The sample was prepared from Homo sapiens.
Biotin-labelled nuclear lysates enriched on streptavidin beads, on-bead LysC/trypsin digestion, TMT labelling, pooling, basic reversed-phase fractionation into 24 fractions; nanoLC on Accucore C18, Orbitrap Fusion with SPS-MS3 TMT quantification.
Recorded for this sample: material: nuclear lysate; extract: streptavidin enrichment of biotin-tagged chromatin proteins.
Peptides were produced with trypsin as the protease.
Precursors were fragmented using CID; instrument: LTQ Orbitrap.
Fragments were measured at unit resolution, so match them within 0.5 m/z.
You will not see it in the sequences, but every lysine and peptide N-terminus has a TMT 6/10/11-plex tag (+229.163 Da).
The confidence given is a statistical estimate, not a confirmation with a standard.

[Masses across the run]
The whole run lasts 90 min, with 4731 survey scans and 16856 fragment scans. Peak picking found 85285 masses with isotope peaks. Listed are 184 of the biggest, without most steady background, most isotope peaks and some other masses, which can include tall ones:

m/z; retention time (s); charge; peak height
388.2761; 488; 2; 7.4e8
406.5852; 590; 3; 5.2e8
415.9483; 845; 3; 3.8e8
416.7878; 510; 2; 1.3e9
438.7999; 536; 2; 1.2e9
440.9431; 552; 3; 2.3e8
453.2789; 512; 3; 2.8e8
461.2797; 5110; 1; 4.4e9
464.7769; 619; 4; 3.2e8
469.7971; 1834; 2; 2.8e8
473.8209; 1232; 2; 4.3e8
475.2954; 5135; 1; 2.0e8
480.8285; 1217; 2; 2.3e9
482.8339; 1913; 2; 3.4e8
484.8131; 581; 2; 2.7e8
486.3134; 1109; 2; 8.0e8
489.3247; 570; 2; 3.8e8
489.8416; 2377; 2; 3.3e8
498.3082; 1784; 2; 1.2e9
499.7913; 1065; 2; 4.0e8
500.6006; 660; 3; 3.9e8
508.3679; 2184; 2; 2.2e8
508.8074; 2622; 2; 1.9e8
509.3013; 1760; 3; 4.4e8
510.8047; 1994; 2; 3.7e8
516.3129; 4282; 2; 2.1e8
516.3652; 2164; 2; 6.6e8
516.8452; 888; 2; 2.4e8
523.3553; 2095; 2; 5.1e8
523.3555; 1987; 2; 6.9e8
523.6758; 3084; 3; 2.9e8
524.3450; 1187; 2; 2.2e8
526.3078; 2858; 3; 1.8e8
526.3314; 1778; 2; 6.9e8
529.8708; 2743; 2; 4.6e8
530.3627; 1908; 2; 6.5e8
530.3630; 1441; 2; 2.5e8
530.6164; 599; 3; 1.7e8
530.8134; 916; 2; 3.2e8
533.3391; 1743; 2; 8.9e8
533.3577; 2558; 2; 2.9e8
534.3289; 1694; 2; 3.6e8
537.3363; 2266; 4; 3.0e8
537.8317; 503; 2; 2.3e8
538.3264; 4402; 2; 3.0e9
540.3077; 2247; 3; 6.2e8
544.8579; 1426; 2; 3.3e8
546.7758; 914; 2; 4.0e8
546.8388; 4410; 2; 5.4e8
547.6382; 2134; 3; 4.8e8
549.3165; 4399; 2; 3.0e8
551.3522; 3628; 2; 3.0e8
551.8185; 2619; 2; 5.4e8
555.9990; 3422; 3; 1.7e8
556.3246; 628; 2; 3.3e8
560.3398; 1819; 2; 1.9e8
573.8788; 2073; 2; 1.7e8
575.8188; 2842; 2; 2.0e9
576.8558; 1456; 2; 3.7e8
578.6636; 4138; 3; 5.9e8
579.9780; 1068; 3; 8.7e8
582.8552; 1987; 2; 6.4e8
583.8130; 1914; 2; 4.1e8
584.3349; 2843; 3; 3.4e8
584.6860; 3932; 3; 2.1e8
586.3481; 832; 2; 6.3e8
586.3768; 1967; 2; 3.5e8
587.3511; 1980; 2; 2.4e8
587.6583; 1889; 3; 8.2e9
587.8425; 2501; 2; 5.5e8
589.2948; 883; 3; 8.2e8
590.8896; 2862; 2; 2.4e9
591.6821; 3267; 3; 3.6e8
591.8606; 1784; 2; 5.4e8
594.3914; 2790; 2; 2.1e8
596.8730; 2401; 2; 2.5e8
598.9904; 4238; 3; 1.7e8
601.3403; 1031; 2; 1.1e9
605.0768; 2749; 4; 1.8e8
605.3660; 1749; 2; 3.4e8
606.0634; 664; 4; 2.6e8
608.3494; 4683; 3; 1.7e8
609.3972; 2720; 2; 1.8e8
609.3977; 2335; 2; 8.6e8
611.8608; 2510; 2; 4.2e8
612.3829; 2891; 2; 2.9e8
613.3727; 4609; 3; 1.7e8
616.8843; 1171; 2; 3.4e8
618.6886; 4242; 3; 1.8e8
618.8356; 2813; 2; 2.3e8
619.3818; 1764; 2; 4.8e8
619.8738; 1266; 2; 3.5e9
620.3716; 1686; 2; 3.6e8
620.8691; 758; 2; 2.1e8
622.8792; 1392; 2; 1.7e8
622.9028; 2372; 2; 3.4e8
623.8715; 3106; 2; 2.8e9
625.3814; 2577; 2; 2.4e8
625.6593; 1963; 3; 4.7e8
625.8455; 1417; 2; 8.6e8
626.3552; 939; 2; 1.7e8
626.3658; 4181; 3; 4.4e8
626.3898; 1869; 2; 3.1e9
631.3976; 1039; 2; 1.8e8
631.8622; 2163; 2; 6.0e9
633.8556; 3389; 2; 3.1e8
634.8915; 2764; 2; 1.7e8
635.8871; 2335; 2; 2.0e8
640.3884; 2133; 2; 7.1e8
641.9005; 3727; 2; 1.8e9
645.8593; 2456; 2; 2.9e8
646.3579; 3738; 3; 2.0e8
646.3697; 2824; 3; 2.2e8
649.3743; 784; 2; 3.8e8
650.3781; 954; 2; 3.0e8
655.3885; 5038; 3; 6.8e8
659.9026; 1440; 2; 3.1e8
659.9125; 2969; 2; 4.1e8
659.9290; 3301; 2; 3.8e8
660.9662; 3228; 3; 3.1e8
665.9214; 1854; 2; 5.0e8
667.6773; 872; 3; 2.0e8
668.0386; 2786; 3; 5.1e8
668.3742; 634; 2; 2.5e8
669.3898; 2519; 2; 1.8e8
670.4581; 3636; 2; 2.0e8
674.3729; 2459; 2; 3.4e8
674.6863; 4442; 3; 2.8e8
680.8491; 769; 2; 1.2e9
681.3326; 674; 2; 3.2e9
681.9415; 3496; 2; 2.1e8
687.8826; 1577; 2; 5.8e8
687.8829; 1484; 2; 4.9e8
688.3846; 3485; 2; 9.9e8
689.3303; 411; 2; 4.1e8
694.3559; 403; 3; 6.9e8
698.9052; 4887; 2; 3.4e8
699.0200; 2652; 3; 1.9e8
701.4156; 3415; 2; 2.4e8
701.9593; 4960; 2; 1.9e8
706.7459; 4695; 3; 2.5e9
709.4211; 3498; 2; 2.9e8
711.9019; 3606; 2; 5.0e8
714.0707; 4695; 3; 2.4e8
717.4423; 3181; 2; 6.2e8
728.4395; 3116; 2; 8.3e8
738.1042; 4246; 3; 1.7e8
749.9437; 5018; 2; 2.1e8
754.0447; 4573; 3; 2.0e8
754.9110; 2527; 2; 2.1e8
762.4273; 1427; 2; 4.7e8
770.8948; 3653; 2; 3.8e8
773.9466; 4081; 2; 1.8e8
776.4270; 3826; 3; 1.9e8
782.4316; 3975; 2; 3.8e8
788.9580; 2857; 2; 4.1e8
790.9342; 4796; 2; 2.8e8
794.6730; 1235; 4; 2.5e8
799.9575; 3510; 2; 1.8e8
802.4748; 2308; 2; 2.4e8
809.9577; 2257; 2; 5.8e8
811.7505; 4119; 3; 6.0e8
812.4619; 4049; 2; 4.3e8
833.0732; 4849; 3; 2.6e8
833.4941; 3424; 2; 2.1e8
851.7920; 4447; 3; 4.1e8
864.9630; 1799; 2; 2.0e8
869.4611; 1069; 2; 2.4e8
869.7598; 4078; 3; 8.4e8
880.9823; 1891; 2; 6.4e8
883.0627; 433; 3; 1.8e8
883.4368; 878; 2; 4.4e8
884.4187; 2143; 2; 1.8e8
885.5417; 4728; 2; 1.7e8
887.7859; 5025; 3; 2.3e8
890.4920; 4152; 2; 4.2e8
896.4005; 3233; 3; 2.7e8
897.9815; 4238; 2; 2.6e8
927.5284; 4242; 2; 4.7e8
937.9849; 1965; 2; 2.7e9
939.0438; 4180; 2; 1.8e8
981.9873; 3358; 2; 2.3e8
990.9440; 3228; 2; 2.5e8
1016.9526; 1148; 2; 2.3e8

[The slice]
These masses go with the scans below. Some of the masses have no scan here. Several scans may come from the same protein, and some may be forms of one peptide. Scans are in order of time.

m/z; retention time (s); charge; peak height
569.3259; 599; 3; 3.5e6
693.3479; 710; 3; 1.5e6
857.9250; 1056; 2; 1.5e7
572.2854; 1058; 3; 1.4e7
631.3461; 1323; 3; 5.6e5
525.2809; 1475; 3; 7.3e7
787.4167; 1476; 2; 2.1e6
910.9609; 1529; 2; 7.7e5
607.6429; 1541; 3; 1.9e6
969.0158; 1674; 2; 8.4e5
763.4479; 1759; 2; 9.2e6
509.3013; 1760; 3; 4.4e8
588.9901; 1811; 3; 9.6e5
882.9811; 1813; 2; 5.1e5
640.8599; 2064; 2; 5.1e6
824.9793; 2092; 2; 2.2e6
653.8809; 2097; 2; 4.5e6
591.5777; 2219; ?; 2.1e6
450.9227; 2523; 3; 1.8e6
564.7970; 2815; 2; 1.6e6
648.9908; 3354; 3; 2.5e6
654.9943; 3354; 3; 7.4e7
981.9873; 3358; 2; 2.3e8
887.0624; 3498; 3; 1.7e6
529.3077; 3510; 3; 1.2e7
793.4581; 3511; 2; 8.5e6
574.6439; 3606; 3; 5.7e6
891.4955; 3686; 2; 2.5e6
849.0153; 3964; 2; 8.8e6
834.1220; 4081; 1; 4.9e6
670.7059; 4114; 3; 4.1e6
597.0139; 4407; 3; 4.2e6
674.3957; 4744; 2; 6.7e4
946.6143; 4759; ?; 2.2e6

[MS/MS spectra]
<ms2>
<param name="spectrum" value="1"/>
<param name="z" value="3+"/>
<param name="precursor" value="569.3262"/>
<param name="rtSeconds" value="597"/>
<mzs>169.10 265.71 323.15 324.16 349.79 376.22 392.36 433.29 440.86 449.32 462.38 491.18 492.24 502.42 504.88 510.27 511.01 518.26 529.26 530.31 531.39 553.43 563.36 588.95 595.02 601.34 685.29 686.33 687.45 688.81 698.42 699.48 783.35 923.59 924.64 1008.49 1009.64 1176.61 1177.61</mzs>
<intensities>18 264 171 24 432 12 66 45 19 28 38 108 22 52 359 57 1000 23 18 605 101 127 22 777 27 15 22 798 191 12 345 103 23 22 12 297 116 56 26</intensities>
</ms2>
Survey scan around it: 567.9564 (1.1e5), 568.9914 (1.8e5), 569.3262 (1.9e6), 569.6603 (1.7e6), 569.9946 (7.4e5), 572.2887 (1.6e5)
Peak labels: 511.01 is y8(2+); 686.33 is b5; 588.95 is b10(2+); 530.31 is y3; 349.79 is y5(2+); 504.88 is b8(2+); 698.42 is y5; 1008.49 is b8; 265.71 is y3(2+); 687.45 is b5 13C; 553.43 is b9(2+); 1009.64 is b8 13C; 699.48 is y5 13C; 531.39 is y3 13C; 392.36 is b6(2+); 1176.61 is b10; 433.29 is y2; 462.38 is y7(2+); 595.02 is y10(2+); 1177.61 is b10 13C; 518.26 is b3; 783.35 is b6; 563.36 is prec-H2O(3+); 923.59 is y7; 601.34 is y4; 924.64 is y7 13C; 376.22 is y1
Best match: NSSPAPPQPAPGK
Confidence: 99%

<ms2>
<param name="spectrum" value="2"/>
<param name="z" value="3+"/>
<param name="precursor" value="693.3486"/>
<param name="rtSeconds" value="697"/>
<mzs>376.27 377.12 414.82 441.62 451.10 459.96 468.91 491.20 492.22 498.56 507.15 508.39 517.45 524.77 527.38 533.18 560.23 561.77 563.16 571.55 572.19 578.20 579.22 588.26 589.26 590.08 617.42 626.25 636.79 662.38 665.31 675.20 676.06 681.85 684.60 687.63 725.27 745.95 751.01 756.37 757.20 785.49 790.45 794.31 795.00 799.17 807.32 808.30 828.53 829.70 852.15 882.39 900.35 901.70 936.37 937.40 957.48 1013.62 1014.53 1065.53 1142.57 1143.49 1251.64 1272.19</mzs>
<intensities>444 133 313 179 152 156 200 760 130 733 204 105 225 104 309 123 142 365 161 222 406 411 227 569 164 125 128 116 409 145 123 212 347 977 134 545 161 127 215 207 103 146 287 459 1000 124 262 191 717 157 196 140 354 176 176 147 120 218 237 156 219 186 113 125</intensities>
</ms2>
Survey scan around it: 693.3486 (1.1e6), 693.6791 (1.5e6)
Peak labels: 491.20 is y2; 588.26 is b3; 687.63 is prec-H2O(3+); 794.31 is b13(2+); 376.27 is y1; 578.20 is y3; 636.79 is b10(2+); 572.19 is b9(2+); 900.35 is b7; 807.32 is y5; 1142.57 is b9; 1013.62 is b8; 751.01 is b12(2+); 756.37 is b5; 507.15 is b8(2+); 468.91 is y6(2+); 852.15 is b14(2+); 1143.49 is b9 13C; 936.37 is y6; 589.26 is b3 13C; 1065.53 is y7; 560.23 is a3 or y3-H2O; 882.39 is b7-H2O; 377.12 is y1 13C; 492.22 is y2 13C; 745.95 is y12(2+); 533.18 is y7(2+); 757.20 is b5 13C
Best match: TQEPAGSLEENN(deam)SDK
Confidence: 60%
Lower-ranked matches: TQEPAGSLEEN(deam)NSDK (40%)
These differ only in where the modification sits.

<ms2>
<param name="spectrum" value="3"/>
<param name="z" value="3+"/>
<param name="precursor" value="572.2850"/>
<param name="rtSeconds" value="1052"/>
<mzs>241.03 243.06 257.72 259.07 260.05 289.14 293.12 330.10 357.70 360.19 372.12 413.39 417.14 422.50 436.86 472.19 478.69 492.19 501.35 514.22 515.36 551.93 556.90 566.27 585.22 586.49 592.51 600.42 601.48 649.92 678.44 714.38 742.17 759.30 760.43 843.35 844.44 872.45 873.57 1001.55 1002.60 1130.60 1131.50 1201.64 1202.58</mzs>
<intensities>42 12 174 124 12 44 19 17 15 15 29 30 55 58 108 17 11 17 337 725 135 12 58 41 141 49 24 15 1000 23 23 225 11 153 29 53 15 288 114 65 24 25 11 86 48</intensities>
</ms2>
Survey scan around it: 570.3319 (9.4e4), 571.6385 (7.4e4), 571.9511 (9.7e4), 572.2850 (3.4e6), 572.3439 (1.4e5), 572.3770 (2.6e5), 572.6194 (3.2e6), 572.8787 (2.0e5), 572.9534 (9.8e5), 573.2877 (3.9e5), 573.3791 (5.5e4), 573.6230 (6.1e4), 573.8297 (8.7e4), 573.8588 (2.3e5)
Peak labels: 601.48 is b9(2+); 514.22 is y6; 501.35 is b7(2+); 872.45 is b6; 714.38 is y8; 257.72 is y6(2+); 759.30 is b5; 585.22 is y7; 515.36 is y6 13C; 873.57 is b6 13C; 436.86 is b6(2+); 1201.64 is b9; 1001.55 is b7; 556.90 is b8-H2O(2+); 422.50 is y9(2+); 417.14 is y5; 843.35 is y9; 1202.58 is b9 13C; 289.14 is y3; 413.39 is y9-H2O(2+); 760.43 is b5 13C; 1130.60 is b8; 1002.60 is b7 13C; 649.92 is b10(2+); 360.19 is y4; 844.44 is y9 13C; 1131.50 is b8 13C
Best match: LEDGDIEEAPGAGGR
Confidence: 99%

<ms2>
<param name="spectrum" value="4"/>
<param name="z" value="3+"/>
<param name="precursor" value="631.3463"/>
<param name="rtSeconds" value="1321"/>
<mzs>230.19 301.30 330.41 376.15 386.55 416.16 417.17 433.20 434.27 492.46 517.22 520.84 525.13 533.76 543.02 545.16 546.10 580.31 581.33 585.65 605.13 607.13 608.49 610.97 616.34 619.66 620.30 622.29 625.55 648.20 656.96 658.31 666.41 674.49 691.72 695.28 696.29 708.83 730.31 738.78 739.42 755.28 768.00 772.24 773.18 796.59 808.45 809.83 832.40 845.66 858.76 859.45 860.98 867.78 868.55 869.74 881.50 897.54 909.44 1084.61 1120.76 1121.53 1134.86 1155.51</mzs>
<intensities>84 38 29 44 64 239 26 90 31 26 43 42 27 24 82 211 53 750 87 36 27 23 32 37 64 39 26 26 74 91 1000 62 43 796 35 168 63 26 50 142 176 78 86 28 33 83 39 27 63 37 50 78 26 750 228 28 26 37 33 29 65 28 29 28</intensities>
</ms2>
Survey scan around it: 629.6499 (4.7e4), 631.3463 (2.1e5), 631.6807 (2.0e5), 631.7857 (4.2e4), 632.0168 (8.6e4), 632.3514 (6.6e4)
Peak labels: 656.96 is b10(2+); 674.49 is y10(2+); 580.31 is y3; 416.16 is b2; 545.16 is b3; 695.28 is y4; 738.78 is y11(2+); 648.20 is b10-H2O(2+) or b10-NH3(2+); 433.20 is y2; 581.33 is y3 13C; 796.59 is y12(2+); 543.02 is b8(2+); 755.28 is b5-NH3; 616.34 is b4; 696.29 is y4 13C; 546.10 is b3 13C; 376.15 is y1; 517.22 is a3; 808.45 is y5; 301.30 is b1; 909.44 is y6; 434.27 is y2 13C; 1084.61 is b8; 772.24 is b5; 417.17 is b2 13C
Best match: ADEARPNTIDFGK
Confidence: 99%

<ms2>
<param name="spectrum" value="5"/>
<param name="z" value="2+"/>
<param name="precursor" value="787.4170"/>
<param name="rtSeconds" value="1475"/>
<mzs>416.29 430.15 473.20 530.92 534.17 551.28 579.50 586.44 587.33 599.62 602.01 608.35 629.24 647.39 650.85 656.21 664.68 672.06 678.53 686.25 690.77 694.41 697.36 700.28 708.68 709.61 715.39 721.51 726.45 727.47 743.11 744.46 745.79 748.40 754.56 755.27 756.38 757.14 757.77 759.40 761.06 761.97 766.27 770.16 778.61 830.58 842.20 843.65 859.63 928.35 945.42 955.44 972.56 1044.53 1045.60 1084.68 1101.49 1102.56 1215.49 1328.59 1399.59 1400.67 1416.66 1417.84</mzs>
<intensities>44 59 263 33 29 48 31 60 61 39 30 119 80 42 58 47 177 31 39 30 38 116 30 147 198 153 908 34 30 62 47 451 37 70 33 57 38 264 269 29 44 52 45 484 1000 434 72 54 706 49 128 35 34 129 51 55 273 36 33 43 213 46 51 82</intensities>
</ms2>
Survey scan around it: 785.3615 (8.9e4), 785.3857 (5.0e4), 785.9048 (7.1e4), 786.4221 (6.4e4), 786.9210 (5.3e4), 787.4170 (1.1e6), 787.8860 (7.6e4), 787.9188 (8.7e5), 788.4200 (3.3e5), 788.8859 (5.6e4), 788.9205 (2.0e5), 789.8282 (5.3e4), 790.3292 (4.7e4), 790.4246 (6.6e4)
Peak labels: 778.61 is prec-H2O(2+); 715.39 is y6; 744.46 is b4; 830.58 is y7; 1101.49 is y9 or b7; 473.20 is y4 or b2; 1399.59 is b10; 700.28 is b10(2+); 945.42 is y8; 608.35 is b8(2+); 629.24 is b3; 928.35 is y8-NH3; 1400.67 is b10 13C; 416.29 is b1; 1328.59 is b9; 955.44 is b6-NH3; 972.56 is b6; 1215.49 is b8; 697.36 is y6-H2O; 726.45 is b4-H2O
Best match: WGRDDIENIAR
Confidence: 99%

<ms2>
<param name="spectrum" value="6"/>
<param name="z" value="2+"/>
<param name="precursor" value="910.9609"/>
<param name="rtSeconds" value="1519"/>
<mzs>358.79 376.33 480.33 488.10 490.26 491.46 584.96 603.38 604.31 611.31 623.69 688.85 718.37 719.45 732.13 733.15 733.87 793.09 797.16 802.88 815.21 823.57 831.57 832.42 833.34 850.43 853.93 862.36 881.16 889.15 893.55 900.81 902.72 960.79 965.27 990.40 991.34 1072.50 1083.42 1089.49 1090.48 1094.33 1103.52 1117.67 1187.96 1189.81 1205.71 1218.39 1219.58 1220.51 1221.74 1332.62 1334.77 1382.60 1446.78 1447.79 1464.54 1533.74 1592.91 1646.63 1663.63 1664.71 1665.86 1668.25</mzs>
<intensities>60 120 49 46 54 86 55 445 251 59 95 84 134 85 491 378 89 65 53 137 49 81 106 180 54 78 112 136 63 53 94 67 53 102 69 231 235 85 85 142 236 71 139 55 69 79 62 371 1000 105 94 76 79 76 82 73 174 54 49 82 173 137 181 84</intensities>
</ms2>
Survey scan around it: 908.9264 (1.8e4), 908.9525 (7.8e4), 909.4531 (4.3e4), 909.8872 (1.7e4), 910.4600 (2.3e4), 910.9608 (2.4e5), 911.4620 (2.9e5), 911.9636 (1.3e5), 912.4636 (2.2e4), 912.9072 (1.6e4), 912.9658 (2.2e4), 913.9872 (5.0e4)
Peak labels: 732.13 is b4 or y10(2+); 603.38 is y3; 1218.39 is b8; 990.40 is b6; 1089.49 is y7; 1103.52 is b7; 718.37 is y4; 376.33 is y1; 831.57 is y5; 1072.50 is y7-NH3; 490.26 is y2; 488.10 is b2
Best match: EEEDEELDLNK
Confidence: 99%

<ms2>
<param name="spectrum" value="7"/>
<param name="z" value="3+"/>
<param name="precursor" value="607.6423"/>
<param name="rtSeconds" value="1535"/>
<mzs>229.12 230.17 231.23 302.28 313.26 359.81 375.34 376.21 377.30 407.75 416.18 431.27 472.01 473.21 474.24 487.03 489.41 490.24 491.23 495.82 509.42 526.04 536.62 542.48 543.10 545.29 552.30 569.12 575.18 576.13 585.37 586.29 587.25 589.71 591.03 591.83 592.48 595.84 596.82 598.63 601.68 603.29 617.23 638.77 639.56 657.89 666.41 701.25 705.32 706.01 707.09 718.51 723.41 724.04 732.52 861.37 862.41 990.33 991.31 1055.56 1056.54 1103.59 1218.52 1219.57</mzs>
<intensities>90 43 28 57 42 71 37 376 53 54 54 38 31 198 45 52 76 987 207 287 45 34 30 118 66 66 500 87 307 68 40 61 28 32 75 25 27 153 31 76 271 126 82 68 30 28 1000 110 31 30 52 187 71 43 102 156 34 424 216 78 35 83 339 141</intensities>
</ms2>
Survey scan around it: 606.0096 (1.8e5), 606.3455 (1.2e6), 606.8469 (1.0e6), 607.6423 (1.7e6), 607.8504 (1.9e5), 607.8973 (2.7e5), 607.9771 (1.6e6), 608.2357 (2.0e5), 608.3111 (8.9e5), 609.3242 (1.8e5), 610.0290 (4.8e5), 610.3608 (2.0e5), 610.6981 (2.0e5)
The same neutral mass as scan 6, in a different charge state and at about the same time. Shared peaks include that scan's b6, b7, b8, y1, y2, y3 and y4.
Peak labels: 666.41 is b9(2+); 490.24 is y2; 552.30 is b7(2+); 990.33 is b6; 376.21 is y1; 1218.52 is b8; 495.82 is b6(2+); 601.68 is prec-H2O(3+); 991.31 is b6 13C; 491.23 is y2 13C; 473.21 is y2-NH3; 718.51 is y4; 861.37 is b5; 1219.57 is b8 13C; 603.29 is y3; 701.25 is y4-NH3; 1103.59 is b7; 617.23 is b3; 359.81 is y4(2+); 545.29 is y7(2+); 302.28 is y3(2+); 416.18 is y5(2+); 377.30 is y1 13C; 474.24 is y2-NH3 13C; 585.37 is y3-H2O; 431.27 is b5(2+); 862.41 is b5 13C
Best match: EEEDEELDLNK
Confidence: 99%

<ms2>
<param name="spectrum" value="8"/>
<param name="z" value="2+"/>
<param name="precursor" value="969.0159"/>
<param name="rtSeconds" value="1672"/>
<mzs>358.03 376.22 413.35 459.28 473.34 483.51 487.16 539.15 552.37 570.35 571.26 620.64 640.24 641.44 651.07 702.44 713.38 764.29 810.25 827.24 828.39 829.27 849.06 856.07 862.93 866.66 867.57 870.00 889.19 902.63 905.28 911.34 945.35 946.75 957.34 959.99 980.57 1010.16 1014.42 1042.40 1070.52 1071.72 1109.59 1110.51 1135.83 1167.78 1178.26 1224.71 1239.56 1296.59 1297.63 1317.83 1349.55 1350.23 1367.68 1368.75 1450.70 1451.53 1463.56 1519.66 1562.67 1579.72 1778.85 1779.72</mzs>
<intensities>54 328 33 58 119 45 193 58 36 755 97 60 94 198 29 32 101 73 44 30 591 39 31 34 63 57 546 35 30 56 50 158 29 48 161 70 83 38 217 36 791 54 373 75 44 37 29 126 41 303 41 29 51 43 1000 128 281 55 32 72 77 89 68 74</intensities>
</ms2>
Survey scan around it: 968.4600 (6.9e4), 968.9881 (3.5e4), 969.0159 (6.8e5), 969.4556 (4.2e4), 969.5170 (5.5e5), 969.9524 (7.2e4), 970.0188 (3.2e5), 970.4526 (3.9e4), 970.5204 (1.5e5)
Peak labels: 1367.68 is b10; 1070.52 is b7; 570.35 is y3; 828.39 is b5; 867.57 is y6; 1109.59 is y8; 376.22 is y1; 1296.59 is b9; 1450.70 is y11; 641.44 is y4; 487.16 is b2; 957.34 is b6; 1368.75 is b10 13C; 1224.71 is y9; 473.34 is y2; 713.38 is b4; 571.26 is y3 13C; 1579.72 is y12; 980.57 is y7; 1562.67 is y12-NH3; 1110.51 is y8 13C; 959.99 is prec-H2O(2+); 459.28 is a2; 1451.53 is y11 13C; 1071.72 is b7 13C; 1349.55 is b10-H2O; 810.25 is b5-H2O; 1297.63 is b9 13C; 829.27 is b5 13C; 552.37 is y3-H2O
Best match: QEPEDELPEAPPK
Confidence: 99%

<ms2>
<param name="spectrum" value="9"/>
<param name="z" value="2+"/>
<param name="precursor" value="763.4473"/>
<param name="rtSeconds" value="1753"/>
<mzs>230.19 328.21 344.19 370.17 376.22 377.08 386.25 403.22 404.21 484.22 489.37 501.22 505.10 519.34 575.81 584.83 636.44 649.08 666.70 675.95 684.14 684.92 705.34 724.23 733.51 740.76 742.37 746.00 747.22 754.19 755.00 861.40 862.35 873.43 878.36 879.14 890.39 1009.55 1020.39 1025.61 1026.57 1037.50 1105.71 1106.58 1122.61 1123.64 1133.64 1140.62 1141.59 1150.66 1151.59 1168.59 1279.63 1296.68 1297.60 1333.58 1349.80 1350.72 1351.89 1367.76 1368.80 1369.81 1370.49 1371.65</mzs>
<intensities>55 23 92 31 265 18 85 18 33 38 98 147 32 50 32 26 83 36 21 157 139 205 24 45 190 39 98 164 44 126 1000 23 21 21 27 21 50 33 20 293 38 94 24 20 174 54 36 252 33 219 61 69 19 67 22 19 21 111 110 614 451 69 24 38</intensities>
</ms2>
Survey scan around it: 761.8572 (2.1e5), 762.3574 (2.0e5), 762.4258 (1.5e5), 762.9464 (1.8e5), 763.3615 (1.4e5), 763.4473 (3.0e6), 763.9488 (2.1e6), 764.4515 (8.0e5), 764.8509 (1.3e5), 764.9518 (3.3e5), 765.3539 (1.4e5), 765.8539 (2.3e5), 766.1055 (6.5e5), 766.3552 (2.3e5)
Peak labels: 1025.61 is y6; 376.22 is y1; 1140.62 is y7; 1150.66 is b7; 1122.61 is y7-H2O or a7; 501.22 is b2; 754.19 is prec-H2O(2+); 489.37 is y2; 1037.50 is b6; 386.25 is b1; 636.44 is y3; 1151.59 is b7 13C; 890.39 is b5; 484.22 is b2-NH3; 1026.57 is y6 13C; 1133.64 is b7-NH3; 1141.59 is y7 13C; 1009.55 is a6; 861.40 is y5-NH3; 873.43 is b5-NH3; 377.08 is y1 13C
Best match: RDFNQFIK
Confidence: 99%

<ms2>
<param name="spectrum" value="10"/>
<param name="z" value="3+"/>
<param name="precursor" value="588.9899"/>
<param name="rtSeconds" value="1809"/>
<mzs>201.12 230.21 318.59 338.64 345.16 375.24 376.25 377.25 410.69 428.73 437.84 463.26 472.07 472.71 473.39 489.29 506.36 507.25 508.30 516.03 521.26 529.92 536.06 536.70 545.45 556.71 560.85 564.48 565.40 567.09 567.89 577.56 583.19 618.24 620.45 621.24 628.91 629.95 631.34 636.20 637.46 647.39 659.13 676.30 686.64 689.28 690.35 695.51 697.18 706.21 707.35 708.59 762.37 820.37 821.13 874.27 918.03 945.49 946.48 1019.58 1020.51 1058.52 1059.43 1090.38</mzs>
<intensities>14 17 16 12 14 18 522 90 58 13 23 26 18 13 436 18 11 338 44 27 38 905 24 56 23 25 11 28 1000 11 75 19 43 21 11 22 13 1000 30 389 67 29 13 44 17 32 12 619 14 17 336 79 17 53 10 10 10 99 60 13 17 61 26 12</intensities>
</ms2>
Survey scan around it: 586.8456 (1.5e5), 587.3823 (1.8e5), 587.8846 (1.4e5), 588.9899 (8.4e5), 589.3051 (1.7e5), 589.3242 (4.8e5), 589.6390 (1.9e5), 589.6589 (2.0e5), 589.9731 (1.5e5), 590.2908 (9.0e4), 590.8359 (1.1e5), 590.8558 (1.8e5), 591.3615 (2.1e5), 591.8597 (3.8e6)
Peak labels: 565.40 is b9(2+); 629.95 is b10(2+); 529.92 is b8(2+); 695.51 is b11(2+); 376.25 is y1; 473.39 is b7(2+); 636.20 is y3; 507.25 is y2; 707.35 is y4; 945.49 is b7; 377.25 is y1 13C; 1058.52 is b8; 946.48 is b7 13C; 410.69 is y5(2+); 820.37 is y5; 508.30 is y2 13C; 689.28 is y4-H2O; 631.34 is a4; 1059.43 is b8 13C; 618.24 is y3-H2O; 690.35 is y4-H2O 13C
Best match: QTEATNAIAEMK
Confidence: 99%

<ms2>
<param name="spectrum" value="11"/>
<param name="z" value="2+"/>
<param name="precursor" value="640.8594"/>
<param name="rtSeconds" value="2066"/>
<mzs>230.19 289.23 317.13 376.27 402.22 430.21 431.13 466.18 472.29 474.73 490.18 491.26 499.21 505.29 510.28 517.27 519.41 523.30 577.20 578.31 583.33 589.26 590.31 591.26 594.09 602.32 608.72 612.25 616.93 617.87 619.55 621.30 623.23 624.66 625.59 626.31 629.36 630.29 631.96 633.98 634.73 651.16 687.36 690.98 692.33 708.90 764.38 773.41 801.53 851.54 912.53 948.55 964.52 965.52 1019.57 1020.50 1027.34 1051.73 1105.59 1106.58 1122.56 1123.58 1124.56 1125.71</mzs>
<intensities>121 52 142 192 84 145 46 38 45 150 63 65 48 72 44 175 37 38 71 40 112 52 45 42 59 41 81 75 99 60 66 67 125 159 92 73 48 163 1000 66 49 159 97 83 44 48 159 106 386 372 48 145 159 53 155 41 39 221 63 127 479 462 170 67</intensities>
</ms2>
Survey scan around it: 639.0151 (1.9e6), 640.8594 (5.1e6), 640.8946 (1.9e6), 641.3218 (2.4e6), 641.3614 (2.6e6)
Peak labels: 631.96 is prec-H2O(2+); 801.53 is b6; 851.54 is y8; 517.27 is b3; 630.29 is b4; 651.16 is y6; 764.38 is y7; 964.52 is y9; 1019.57 is b8; 430.21 is b2; 948.55 is b7; 317.13 is b1; 1106.58 is b9; 773.41 is a6; 687.36 is b5; 402.22 is a2; 577.20 is y5-NH3; 965.52 is y9 13C; 289.23 is a1; 499.21 is b3-H2O; 431.13 is b2 13C; 1020.50 is b8 13C; 602.32 is a4
Best match: SLSIGNFASR
Confidence: 99%

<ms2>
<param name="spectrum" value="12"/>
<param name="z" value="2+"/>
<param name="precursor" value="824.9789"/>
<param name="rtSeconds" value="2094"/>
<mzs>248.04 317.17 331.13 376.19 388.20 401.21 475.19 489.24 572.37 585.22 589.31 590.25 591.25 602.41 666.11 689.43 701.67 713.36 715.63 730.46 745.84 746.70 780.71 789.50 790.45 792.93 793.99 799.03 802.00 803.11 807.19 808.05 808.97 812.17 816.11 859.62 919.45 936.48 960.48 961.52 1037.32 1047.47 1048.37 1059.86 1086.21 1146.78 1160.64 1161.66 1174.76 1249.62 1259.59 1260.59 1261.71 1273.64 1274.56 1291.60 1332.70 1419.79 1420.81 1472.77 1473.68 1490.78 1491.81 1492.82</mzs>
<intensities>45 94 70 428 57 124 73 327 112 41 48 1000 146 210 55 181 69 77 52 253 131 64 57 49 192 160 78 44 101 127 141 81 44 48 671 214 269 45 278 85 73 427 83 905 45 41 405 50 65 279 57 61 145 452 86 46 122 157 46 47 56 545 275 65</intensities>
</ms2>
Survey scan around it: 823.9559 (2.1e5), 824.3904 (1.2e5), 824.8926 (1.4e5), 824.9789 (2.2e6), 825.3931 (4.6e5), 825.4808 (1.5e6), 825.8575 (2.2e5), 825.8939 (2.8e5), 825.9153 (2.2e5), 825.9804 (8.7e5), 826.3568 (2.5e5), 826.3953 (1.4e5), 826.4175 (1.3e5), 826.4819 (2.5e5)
Peak labels: 590.25 is b4; 1059.86 is y7; 816.11 is prec-H2O(2+); 1273.64 is b10; 376.19 is y1; 1047.47 is b8; 1160.64 is b9; 489.24 is y2; 960.48 is y6; 919.45 is b7; 730.46 is y4; 859.62 is y5; 602.41 is y3; 790.45 is b6; 689.43 is b5; 591.25 is b4 13C; 1261.71 is y9; 1332.70 is y10; 572.37 is b4-H2O; 317.17 is b1; 1274.56 is b10 13C; 961.52 is y6 13C; 1048.37 is b8 13C; 713.36 is y4-NH3; 475.19 is b3; 1174.76 is y8; 388.20 is b2; 1161.66 is b9 13C
Best match: SASDVTEQIIK
Confidence: 99%

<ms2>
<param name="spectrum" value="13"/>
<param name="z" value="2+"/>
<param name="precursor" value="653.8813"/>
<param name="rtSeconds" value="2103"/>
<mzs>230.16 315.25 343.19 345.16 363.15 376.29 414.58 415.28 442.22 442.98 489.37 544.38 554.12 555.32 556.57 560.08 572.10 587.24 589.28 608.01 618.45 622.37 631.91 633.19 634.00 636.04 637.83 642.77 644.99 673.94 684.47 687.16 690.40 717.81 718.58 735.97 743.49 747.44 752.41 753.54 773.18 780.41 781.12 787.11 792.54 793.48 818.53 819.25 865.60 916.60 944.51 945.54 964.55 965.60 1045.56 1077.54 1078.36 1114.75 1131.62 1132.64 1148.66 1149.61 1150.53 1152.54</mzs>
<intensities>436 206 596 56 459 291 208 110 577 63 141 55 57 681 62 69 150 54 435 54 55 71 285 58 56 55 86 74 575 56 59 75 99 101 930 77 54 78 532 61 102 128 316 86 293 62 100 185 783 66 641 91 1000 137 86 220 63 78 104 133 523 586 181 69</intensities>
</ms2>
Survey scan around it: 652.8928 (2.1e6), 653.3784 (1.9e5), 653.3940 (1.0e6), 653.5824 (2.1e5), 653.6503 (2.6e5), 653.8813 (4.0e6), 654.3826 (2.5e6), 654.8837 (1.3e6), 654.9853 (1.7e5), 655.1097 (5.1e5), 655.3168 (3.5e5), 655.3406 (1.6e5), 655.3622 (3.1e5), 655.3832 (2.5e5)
Peak labels: 964.55 is y8; 718.58 is b4; 865.60 is y7; 555.32 is b3; 944.51 is b6; 343.19 is b1; 442.22 is b2; 644.99 is prec-H2O(2+); 752.41 is y6; 363.15 is y3; 589.28 is y5; 315.25 is a1; 965.60 is y8 13C; 1132.64 is b8; 690.40 is a4; 945.54 is b6 13C; 1045.56 is b7; 1114.75 is b8-H2O; 916.60 is a6; 753.54 is y6 13C; 345.16 is y3-H2O
Best match: LVLYPETSR
Confidence: 99%

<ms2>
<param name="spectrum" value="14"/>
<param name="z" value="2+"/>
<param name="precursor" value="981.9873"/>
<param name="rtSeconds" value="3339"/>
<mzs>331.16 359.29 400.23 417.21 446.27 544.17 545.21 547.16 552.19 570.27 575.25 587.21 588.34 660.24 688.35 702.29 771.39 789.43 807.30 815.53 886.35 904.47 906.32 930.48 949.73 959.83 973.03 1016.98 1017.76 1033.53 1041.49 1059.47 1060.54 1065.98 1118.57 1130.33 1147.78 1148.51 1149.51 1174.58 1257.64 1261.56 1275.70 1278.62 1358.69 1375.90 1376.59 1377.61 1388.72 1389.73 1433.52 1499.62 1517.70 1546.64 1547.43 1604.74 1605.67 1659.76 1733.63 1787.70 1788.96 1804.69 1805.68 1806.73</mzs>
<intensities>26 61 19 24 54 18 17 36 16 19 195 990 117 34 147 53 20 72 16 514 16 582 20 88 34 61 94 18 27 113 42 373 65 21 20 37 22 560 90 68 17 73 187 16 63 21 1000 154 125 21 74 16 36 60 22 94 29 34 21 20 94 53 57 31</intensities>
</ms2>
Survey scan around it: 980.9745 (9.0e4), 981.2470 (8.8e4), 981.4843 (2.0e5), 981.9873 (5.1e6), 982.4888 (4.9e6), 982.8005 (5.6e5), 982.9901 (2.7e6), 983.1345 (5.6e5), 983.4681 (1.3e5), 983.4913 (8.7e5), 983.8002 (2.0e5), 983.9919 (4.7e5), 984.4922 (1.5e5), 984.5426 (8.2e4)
Peak labels: 1376.59 is b10; 587.21 is y5; 904.47 is b6; 1148.51 is b8; 815.53 is y7; 1059.47 is y9; 575.25 is b3; 1275.70 is y11; 1377.61 is b10 13C; 688.35 is b4; 1388.72 is y12; 588.34 is y5 13C; 1033.53 is b7; 973.03 is prec-H2O(2+); 1604.74 is y14; 1788.96 is b14; 1149.51 is b8 13C; 930.48 is y8; 1433.52 is b11; 1261.56 is b9; 789.43 is b5; 1174.58 is y10; 1060.54 is y9 13C; 1358.69 is b10-H2O; 359.29 is b1; 1546.64 is b12; 446.27 is b2; 702.29 is y6; 1041.49 is y9-H2O; 547.16 is a3; 1517.70 is y13; 1659.76 is b13; 660.24 is a4; 1605.67 is y14 13C; 331.16 is a1; 417.21 is y3; 1389.73 is y12 13C; 771.39 is b5-H2O; 400.23 is y3-NH3; 570.27 is y5-NH3; 1257.64 is y11-H2O; 886.35 is b6-H2O; 1499.62 is y13-H2O
Best match: ESEITDEDIDGILER
Confidence: 99%

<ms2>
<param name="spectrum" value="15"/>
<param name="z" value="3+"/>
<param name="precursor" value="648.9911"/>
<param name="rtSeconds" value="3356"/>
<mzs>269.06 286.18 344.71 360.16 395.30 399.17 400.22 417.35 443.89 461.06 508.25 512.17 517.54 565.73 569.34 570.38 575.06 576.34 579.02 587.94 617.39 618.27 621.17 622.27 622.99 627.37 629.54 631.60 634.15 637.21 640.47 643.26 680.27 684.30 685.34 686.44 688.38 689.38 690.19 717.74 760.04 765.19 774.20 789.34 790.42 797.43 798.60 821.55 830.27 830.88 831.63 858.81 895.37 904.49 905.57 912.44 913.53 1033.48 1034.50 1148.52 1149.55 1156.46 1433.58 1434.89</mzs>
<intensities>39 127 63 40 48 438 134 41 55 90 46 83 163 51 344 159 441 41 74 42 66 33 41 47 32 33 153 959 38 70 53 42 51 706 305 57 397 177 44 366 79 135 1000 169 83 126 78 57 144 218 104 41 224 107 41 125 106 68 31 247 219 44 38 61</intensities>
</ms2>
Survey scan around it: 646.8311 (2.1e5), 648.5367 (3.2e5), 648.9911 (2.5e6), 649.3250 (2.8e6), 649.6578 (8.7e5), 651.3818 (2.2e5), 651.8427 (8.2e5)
Relative to scan 14, the neutral mass is about 18.01 Da lighter. The peaks in common include scan 14's b4, b5, b6, b7, b8 and b11. Shifted by that mass: scan 14's y3 to 399.17, y5 to 569.34, y6 to 684.30, y7 to 797.43, y8 to 912.44.
Peak labels: 774.20 is b12(2+); 631.60 is b9(2+); 684.30 is y6; 575.06 is b8(2+); 399.17 is y3; 688.38 is b4; 717.74 is b11(2+); 569.34 is y5; 685.34 is y6 13C; 1148.52 is b8; 895.37 is y8-NH3; 1149.55 is b8 13C; 830.88 is b13(2+); 689.38 is b4 13C; 789.34 is b5; 517.54 is b7(2+); 570.38 is y5 13C; 629.54 is y11(2+); 400.22 is y3 13C; 286.18 is y2; 797.43 is y7; 912.44 is y8; 904.49 is b6; 512.17 is y4 or y9-H2O(2+); 790.42 is b5 13C; 798.60 is y7 13C; 579.02 is y10(2+); 1033.48 is b7; 821.55 is b13-H2O(2+); 565.73 is b8-H2O(2+); 622.27 is b9-H2O(2+); 508.25 is b7-H2O(2+); 1156.46 is y10; 905.57 is b6 13C; 269.06 is y2-NH3; 1433.58 is b11; 1034.50 is b7 13C
Best match: ESEITDEDIDGILE(-h2o)R
Confidence: 85%

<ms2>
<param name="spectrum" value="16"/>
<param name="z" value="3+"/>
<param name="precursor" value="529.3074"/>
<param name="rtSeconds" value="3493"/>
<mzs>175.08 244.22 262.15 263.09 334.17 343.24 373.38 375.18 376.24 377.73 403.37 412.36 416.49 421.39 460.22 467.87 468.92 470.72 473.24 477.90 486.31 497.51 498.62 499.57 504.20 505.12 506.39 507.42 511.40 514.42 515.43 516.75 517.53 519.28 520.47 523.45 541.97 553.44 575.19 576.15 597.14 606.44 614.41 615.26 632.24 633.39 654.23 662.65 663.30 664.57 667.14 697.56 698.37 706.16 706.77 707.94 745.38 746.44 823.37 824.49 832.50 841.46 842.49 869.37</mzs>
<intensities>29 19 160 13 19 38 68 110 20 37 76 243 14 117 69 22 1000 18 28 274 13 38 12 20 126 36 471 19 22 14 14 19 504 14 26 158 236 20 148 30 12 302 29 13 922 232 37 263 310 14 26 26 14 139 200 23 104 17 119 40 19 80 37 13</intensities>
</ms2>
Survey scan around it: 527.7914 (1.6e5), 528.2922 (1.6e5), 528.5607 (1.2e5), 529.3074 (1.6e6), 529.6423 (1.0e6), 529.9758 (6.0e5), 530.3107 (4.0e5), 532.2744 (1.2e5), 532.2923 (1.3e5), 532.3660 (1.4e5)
Peak labels: 468.92 is b7-H2O(2+); 632.24 is y6; 517.53 is y10(2+); 506.39 is b8(2+); 663.30 is b11(2+); 606.44 is b10(2+); 477.90 is b7(2+); 412.36 is b6-H2O(2+) or a2; 541.97 is b9(2+); 633.39 is y6 13C; 706.77 is b12(2+); 262.15 is y2; 523.45 is prec-H2O(3+); 575.19 is y5; 504.20 is y4; 823.37 is b6-H2O; 421.39 is b6(2+); 375.18 is y3; 745.38 is y7; 841.46 is b6; 460.22 is y9(2+); 373.38 is y7(2+); 824.49 is b6-H2O 13C; 343.24 is b1; 842.49 is b6 13C; 505.12 is y4 13C; 576.15 is y5 13C; 175.08 is y1; 376.24 is y3 13C; 746.44 is y7 13C
Best match: LPLNSSLGAELSR
Confidence: 99%

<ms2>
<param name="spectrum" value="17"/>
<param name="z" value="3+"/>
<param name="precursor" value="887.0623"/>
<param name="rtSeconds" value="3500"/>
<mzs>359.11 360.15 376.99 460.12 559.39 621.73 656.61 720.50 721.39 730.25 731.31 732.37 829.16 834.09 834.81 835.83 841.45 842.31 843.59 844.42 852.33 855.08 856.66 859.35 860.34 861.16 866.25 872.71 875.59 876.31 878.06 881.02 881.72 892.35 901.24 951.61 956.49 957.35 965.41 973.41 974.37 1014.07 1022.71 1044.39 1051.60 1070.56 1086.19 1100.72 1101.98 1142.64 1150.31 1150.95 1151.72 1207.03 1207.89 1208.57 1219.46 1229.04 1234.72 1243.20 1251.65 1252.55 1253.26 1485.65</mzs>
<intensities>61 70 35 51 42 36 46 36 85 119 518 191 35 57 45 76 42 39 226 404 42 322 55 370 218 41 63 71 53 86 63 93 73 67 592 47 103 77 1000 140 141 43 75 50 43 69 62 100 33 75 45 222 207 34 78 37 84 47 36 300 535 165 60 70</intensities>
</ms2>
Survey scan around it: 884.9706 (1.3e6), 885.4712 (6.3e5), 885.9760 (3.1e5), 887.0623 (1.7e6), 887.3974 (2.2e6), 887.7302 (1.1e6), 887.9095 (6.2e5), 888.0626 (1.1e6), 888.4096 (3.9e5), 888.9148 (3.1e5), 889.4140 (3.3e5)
Peak labels: 901.24 is b14(2+); 731.31 is b5; 844.42 is b6; 859.35 is y7; 1243.20 is b20(2+); 843.59 is b13(2+) or y14(2+); 1150.95 is y20(2+) or b18(2+); 860.34 is y7 13C; 732.37 is b5 13C; 974.37 is y8; 973.41 is b7; 730.25 is y6; 1100.72 is y19(2+); 881.02 is prec-H2O(3+); 1219.46 is y10; 360.15 is y3; 359.11 is b1; 460.12 is b2; 1044.39 is b8; 559.39 is b3
Best match: ETVGDLEAMNEMNDELQENAR and a sodium ion in place of a proton (+21.982 Da), position not fixed by the fragments
Confidence: 90%

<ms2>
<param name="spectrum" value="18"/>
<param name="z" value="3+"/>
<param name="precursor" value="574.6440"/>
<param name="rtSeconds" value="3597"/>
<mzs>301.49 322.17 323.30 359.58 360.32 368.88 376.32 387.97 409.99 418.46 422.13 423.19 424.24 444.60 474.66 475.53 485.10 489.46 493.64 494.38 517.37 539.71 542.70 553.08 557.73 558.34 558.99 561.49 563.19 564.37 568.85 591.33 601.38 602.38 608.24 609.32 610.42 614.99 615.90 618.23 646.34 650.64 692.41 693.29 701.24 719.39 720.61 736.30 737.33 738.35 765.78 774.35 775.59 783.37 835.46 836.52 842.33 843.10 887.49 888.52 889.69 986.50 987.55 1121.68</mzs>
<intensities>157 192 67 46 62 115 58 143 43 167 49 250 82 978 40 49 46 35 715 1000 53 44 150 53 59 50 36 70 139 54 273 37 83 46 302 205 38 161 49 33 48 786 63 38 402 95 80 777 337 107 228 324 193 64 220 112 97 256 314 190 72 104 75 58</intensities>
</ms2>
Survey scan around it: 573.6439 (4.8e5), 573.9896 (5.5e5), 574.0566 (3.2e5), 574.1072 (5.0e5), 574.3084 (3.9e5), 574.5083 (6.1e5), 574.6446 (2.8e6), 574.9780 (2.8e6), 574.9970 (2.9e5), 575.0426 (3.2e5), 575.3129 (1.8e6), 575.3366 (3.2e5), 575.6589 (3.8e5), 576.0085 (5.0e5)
Peak labels: 444.60 is b6(2+); 650.64 is b10(2+); 736.30 is y6; 493.64 is b7(2+); 701.24 is b11(2+); 737.33 is y6 13C; 774.35 is b5 or b12(2+); 887.49 is b6; 608.24 is y5; 568.85 is prec-H2O(3+); 423.19 is y3; 835.46 is y7; 322.17 is y2; 888.52 is b6 13C; 418.46 is y7(2+); 614.99 is b9(2+); 368.88 is y6(2+); 836.52 is y7 13C; 986.50 is b7; 424.24 is y3 13C; 987.55 is b7 13C; 557.73 is b8(2+); 517.37 is b3; 646.34 is b4; 474.66 is y8(2+); 591.33 is y5-NH3
Best match: VGMEQLVQNATFR
Confidence: 99%

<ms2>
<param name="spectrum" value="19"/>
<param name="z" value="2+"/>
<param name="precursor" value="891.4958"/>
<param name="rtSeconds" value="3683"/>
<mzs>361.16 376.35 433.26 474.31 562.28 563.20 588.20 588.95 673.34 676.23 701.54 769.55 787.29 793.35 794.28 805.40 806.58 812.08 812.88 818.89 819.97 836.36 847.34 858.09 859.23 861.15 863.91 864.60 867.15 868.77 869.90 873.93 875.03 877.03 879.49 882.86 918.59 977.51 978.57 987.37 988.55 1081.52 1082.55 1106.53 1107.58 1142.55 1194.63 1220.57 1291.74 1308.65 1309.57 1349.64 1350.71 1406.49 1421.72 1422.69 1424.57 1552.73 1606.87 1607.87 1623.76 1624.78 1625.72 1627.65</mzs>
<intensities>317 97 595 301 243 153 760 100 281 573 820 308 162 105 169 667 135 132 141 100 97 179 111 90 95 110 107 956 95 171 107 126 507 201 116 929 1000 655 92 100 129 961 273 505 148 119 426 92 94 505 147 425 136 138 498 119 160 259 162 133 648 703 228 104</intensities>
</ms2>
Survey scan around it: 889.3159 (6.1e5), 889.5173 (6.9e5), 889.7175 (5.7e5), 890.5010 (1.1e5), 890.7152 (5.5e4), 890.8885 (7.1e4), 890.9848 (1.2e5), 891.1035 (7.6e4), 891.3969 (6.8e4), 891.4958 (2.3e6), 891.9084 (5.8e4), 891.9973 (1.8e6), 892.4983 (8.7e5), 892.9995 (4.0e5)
Peak labels: 918.59 is y6; 1081.52 is y7; 882.86 is prec-H2O(2+); 701.54 is b4; 588.20 is b3; 805.40 is y5; 977.51 is b6; 433.26 is y2; 676.23 is y4; 1106.53 is b7; 1308.65 is y9; 1421.72 is y10; 1194.63 is y8; 1349.64 is b9; 361.16 is b1; 474.31 is b2; 673.34 is a4; 1082.55 is y7 13C; 562.28 is y3; 1107.58 is b7 13C; 1309.57 is y9 13C; 1350.71 is b9 13C; 806.58 is y5 13C; 1422.69 is y10 13C; 847.34 is b5-NH3; 376.35 is y1; 978.57 is b6 13C; 1220.57 is b8
Best match: MLNLYIENEGK
Confidence: 99%

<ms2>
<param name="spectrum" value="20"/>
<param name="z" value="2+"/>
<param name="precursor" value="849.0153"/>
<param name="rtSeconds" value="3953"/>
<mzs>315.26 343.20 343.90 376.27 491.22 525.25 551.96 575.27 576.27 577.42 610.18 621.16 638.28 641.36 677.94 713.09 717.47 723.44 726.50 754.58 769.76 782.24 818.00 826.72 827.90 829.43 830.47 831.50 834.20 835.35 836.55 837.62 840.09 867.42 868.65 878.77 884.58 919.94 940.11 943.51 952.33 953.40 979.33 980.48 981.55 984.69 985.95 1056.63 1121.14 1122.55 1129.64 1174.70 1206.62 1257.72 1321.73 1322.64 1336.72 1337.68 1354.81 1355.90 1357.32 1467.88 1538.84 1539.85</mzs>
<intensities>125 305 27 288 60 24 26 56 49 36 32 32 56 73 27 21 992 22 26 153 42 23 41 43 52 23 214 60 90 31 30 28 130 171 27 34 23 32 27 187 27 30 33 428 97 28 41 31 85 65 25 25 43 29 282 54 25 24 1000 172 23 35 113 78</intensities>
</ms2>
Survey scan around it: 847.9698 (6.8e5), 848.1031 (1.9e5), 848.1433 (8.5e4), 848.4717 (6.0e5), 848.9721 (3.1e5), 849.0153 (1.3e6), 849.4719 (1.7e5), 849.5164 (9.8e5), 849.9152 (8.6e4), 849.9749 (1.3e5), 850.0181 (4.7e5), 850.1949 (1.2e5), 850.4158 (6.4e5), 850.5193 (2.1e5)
Peak labels: 1354.81 is y10; 717.47 is y4; 980.48 is b7; 343.20 is b1; 376.27 is y1; 1321.73 is b10; 830.47 is y5; 943.51 is y6; 1355.90 is y10 13C; 867.42 is b6; 754.58 is b5; 840.09 is prec-H2O(2+); 315.26 is a1; 981.55 is b7 13C; 641.36 is b4; 491.22 is y2; 831.50 is y5 13C; 1322.64 is b10 13C; 1206.62 is b9; 1056.63 is y7; 1257.72 is y9; 677.94 is y10(2+); 726.50 is a5; 1336.72 is y10-H2O
Best match: IPSNILLPEDK
Confidence: 99%

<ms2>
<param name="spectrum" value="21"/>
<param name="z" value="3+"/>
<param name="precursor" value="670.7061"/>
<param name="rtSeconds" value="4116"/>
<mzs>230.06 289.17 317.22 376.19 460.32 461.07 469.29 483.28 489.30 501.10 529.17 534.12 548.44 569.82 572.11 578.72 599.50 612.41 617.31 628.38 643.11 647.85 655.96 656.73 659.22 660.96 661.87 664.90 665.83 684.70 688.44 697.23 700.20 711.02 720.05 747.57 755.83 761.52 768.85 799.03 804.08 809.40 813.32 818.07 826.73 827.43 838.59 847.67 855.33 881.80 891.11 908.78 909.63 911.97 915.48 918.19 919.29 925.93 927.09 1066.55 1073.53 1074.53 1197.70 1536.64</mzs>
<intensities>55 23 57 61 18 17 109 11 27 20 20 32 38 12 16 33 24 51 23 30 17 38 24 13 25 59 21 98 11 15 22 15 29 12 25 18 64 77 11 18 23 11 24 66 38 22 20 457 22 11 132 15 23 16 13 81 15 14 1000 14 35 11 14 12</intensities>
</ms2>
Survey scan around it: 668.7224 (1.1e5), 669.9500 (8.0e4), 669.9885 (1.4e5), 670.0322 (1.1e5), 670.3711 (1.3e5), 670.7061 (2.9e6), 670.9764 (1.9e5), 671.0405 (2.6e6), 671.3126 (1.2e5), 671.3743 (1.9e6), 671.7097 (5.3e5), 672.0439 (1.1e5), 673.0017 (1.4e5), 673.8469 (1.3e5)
Peak labels: no ion series assigned
Best match: no reliable match

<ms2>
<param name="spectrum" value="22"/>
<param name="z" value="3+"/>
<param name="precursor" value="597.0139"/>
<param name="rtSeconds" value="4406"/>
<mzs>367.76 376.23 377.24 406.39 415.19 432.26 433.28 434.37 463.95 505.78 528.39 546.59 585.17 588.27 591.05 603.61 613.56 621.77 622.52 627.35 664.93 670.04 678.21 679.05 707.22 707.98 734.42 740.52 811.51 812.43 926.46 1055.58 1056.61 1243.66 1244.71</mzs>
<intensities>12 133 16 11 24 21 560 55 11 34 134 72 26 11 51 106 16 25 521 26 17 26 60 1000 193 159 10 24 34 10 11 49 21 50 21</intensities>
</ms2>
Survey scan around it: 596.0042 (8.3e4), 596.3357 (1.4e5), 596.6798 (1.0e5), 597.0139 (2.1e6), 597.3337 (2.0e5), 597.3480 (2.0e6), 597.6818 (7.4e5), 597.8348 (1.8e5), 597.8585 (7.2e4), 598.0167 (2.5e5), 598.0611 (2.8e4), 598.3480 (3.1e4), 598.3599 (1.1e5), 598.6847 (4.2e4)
Peak labels: 679.05 is b11(2+); 433.28 is y2; 622.52 is b10(2+); 707.22 is b12(2+); 528.39 is y3-H2O or b8(2+); 376.23 is y1; 603.61 is y4; 434.37 is y2 13C; 591.05 is prec-H2O(3+); 1243.66 is b10; 1055.58 is b8; 811.51 is b6; 670.04 is b11-H2O(2+); 627.35 is b4; 415.19 is y2-H2O; 740.52 is b5; 1056.61 is b8 13C; 432.26 is y6(2+); 1244.71 is b10 13C; 377.24 is y1 13C; 926.46 is b7; 734.42 is y5; 812.43 is b6 13C
Best match: LNGILADEMGLGK
Confidence: 50%
Lower-ranked matches: INGILADEMGLGK (50%)
Mass alone cannot separate the I and L versions.

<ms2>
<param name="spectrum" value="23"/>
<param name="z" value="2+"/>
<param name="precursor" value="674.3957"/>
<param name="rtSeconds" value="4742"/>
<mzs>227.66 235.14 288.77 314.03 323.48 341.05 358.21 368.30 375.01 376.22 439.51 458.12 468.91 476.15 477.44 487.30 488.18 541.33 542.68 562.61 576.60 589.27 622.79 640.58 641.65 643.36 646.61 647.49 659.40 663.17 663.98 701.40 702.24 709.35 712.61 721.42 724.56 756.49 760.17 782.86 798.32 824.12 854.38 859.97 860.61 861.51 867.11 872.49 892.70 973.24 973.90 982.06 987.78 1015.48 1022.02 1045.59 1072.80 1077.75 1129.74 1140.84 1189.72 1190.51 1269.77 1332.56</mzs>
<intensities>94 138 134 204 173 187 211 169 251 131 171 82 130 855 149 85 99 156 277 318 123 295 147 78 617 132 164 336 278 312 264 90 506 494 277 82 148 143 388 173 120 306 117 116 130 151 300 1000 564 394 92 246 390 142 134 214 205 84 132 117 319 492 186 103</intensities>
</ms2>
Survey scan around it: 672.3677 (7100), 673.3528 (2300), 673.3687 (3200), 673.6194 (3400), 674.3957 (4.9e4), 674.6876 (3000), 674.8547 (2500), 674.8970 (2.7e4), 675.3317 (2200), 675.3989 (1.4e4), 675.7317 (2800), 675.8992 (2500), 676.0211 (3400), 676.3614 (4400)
Peak labels: 872.49 is y8; 476.15 is b2; 702.24 is b4; 973.24 is b7; 987.78 is y9; 589.27 is b3; 375.01 is y3; 358.21 is y3-NH3; 541.33 is y5-H2O; 854.38 is y8-H2O; 488.18 is y4; 458.12 is b2-H2O
Best match: MDILSALVTR
Confidence: 99%

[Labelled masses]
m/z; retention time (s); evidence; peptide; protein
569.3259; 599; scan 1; NSSPAPPQPAPGK; CDK12
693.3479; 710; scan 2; TQEPAGSLEENN(deam)SDK (site uncertain); CDK12
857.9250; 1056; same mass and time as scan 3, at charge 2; LEDGDIEEAPGAGGR; FHOD1
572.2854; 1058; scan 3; LEDGDIEEAPGAGGR; FHOD1
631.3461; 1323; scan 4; ADEARPNTIDFGK; PTPRF
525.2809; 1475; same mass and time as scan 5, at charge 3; WGRDDIENIAR; SMARCA5
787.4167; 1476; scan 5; WGRDDIENIAR; SMARCA5
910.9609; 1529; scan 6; EEEDEELDLNK; WAPL
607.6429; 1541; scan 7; EEEDEELDLNK; WAPL
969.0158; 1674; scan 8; QEPEDELPEAPPK; KDM2B
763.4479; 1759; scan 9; RDFNQFIK; SMARCA5 (or a close relative)
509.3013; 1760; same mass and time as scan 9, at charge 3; RDFNQFIK; SMARCA5 (or a close relative)
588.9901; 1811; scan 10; QTEATNAIAEMK; KDM2B
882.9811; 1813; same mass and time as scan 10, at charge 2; QTEATNAIAEMK; KDM2B
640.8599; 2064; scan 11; SLSIGNFASR; BEND3
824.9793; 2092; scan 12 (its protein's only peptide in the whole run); SASDVTEQIIK; MBD2 (rests on one peptide)
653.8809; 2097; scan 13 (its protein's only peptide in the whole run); LVLYPETSR; TOR4A (rests on one peptide)
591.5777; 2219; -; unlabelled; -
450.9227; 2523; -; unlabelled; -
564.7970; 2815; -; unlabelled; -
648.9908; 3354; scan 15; ESEITDEDIDGILE(-h2o)R; SMARCA5
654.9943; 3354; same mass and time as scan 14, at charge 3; ESEITDEDIDGILER; SMARCA5
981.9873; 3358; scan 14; ESEITDEDIDGILER; SMARCA5
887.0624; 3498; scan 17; ETVGDLEAMNEMNDELQENAR and a sodium ion in place of a proton (+21.982 Da), position not fixed by the fragments; DCTN1
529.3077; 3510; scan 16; LPLNSSLGAELSR; CDK12
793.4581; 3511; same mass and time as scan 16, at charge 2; LPLNSSLGAELSR; CDK12
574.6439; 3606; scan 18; VGMEQLVQNATFR; FHOD1
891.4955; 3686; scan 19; MLNLYIENEGK; HSPA4
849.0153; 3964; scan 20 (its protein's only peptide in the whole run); IPSNILLPEDK; MIS12 (rests on one peptide)
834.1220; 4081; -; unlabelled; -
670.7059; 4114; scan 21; unlabelled; -
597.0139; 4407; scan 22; LNGILADEMGLGK (I or L uncertain); SMARCA5 (or a close relative)
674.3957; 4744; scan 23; MDILSALVTR; CLASP1
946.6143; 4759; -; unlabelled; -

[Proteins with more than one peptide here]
- Scans 1, 2 and 16: 3 peptides of Cyclin-dependent kinase 12 (CDK12, Q9NYV4). These scans cover residues 389-401, 1081-1093 and 1220-1234 of its 1490 residues.
- Scans 3 and 18: 2 peptides of FH1/FH2 domain-containing protein 1 (FHOD1, Q9Y613). These scans cover residues 336-350 and 806-818 of its 1164 residues.
- Scans 5, 9, 14, 15 and 22: 4 peptides of SWI/SNF-related matrix-associated actin-dependent regulator of chromatin subfamily A member 5 (SMARCA5, O60264). These scans cover residues 199-211, 666-680, 848-855 and 860-870 of its 1052 residues. 2 of the peptides could also come from a close relative.
- Scans 8 and 10: 2 peptides of Lysine-specific demethylase 2B (KDM2B, Q8NHM5). These scans cover residues 211-222 and 891-903 of its 1336 residues.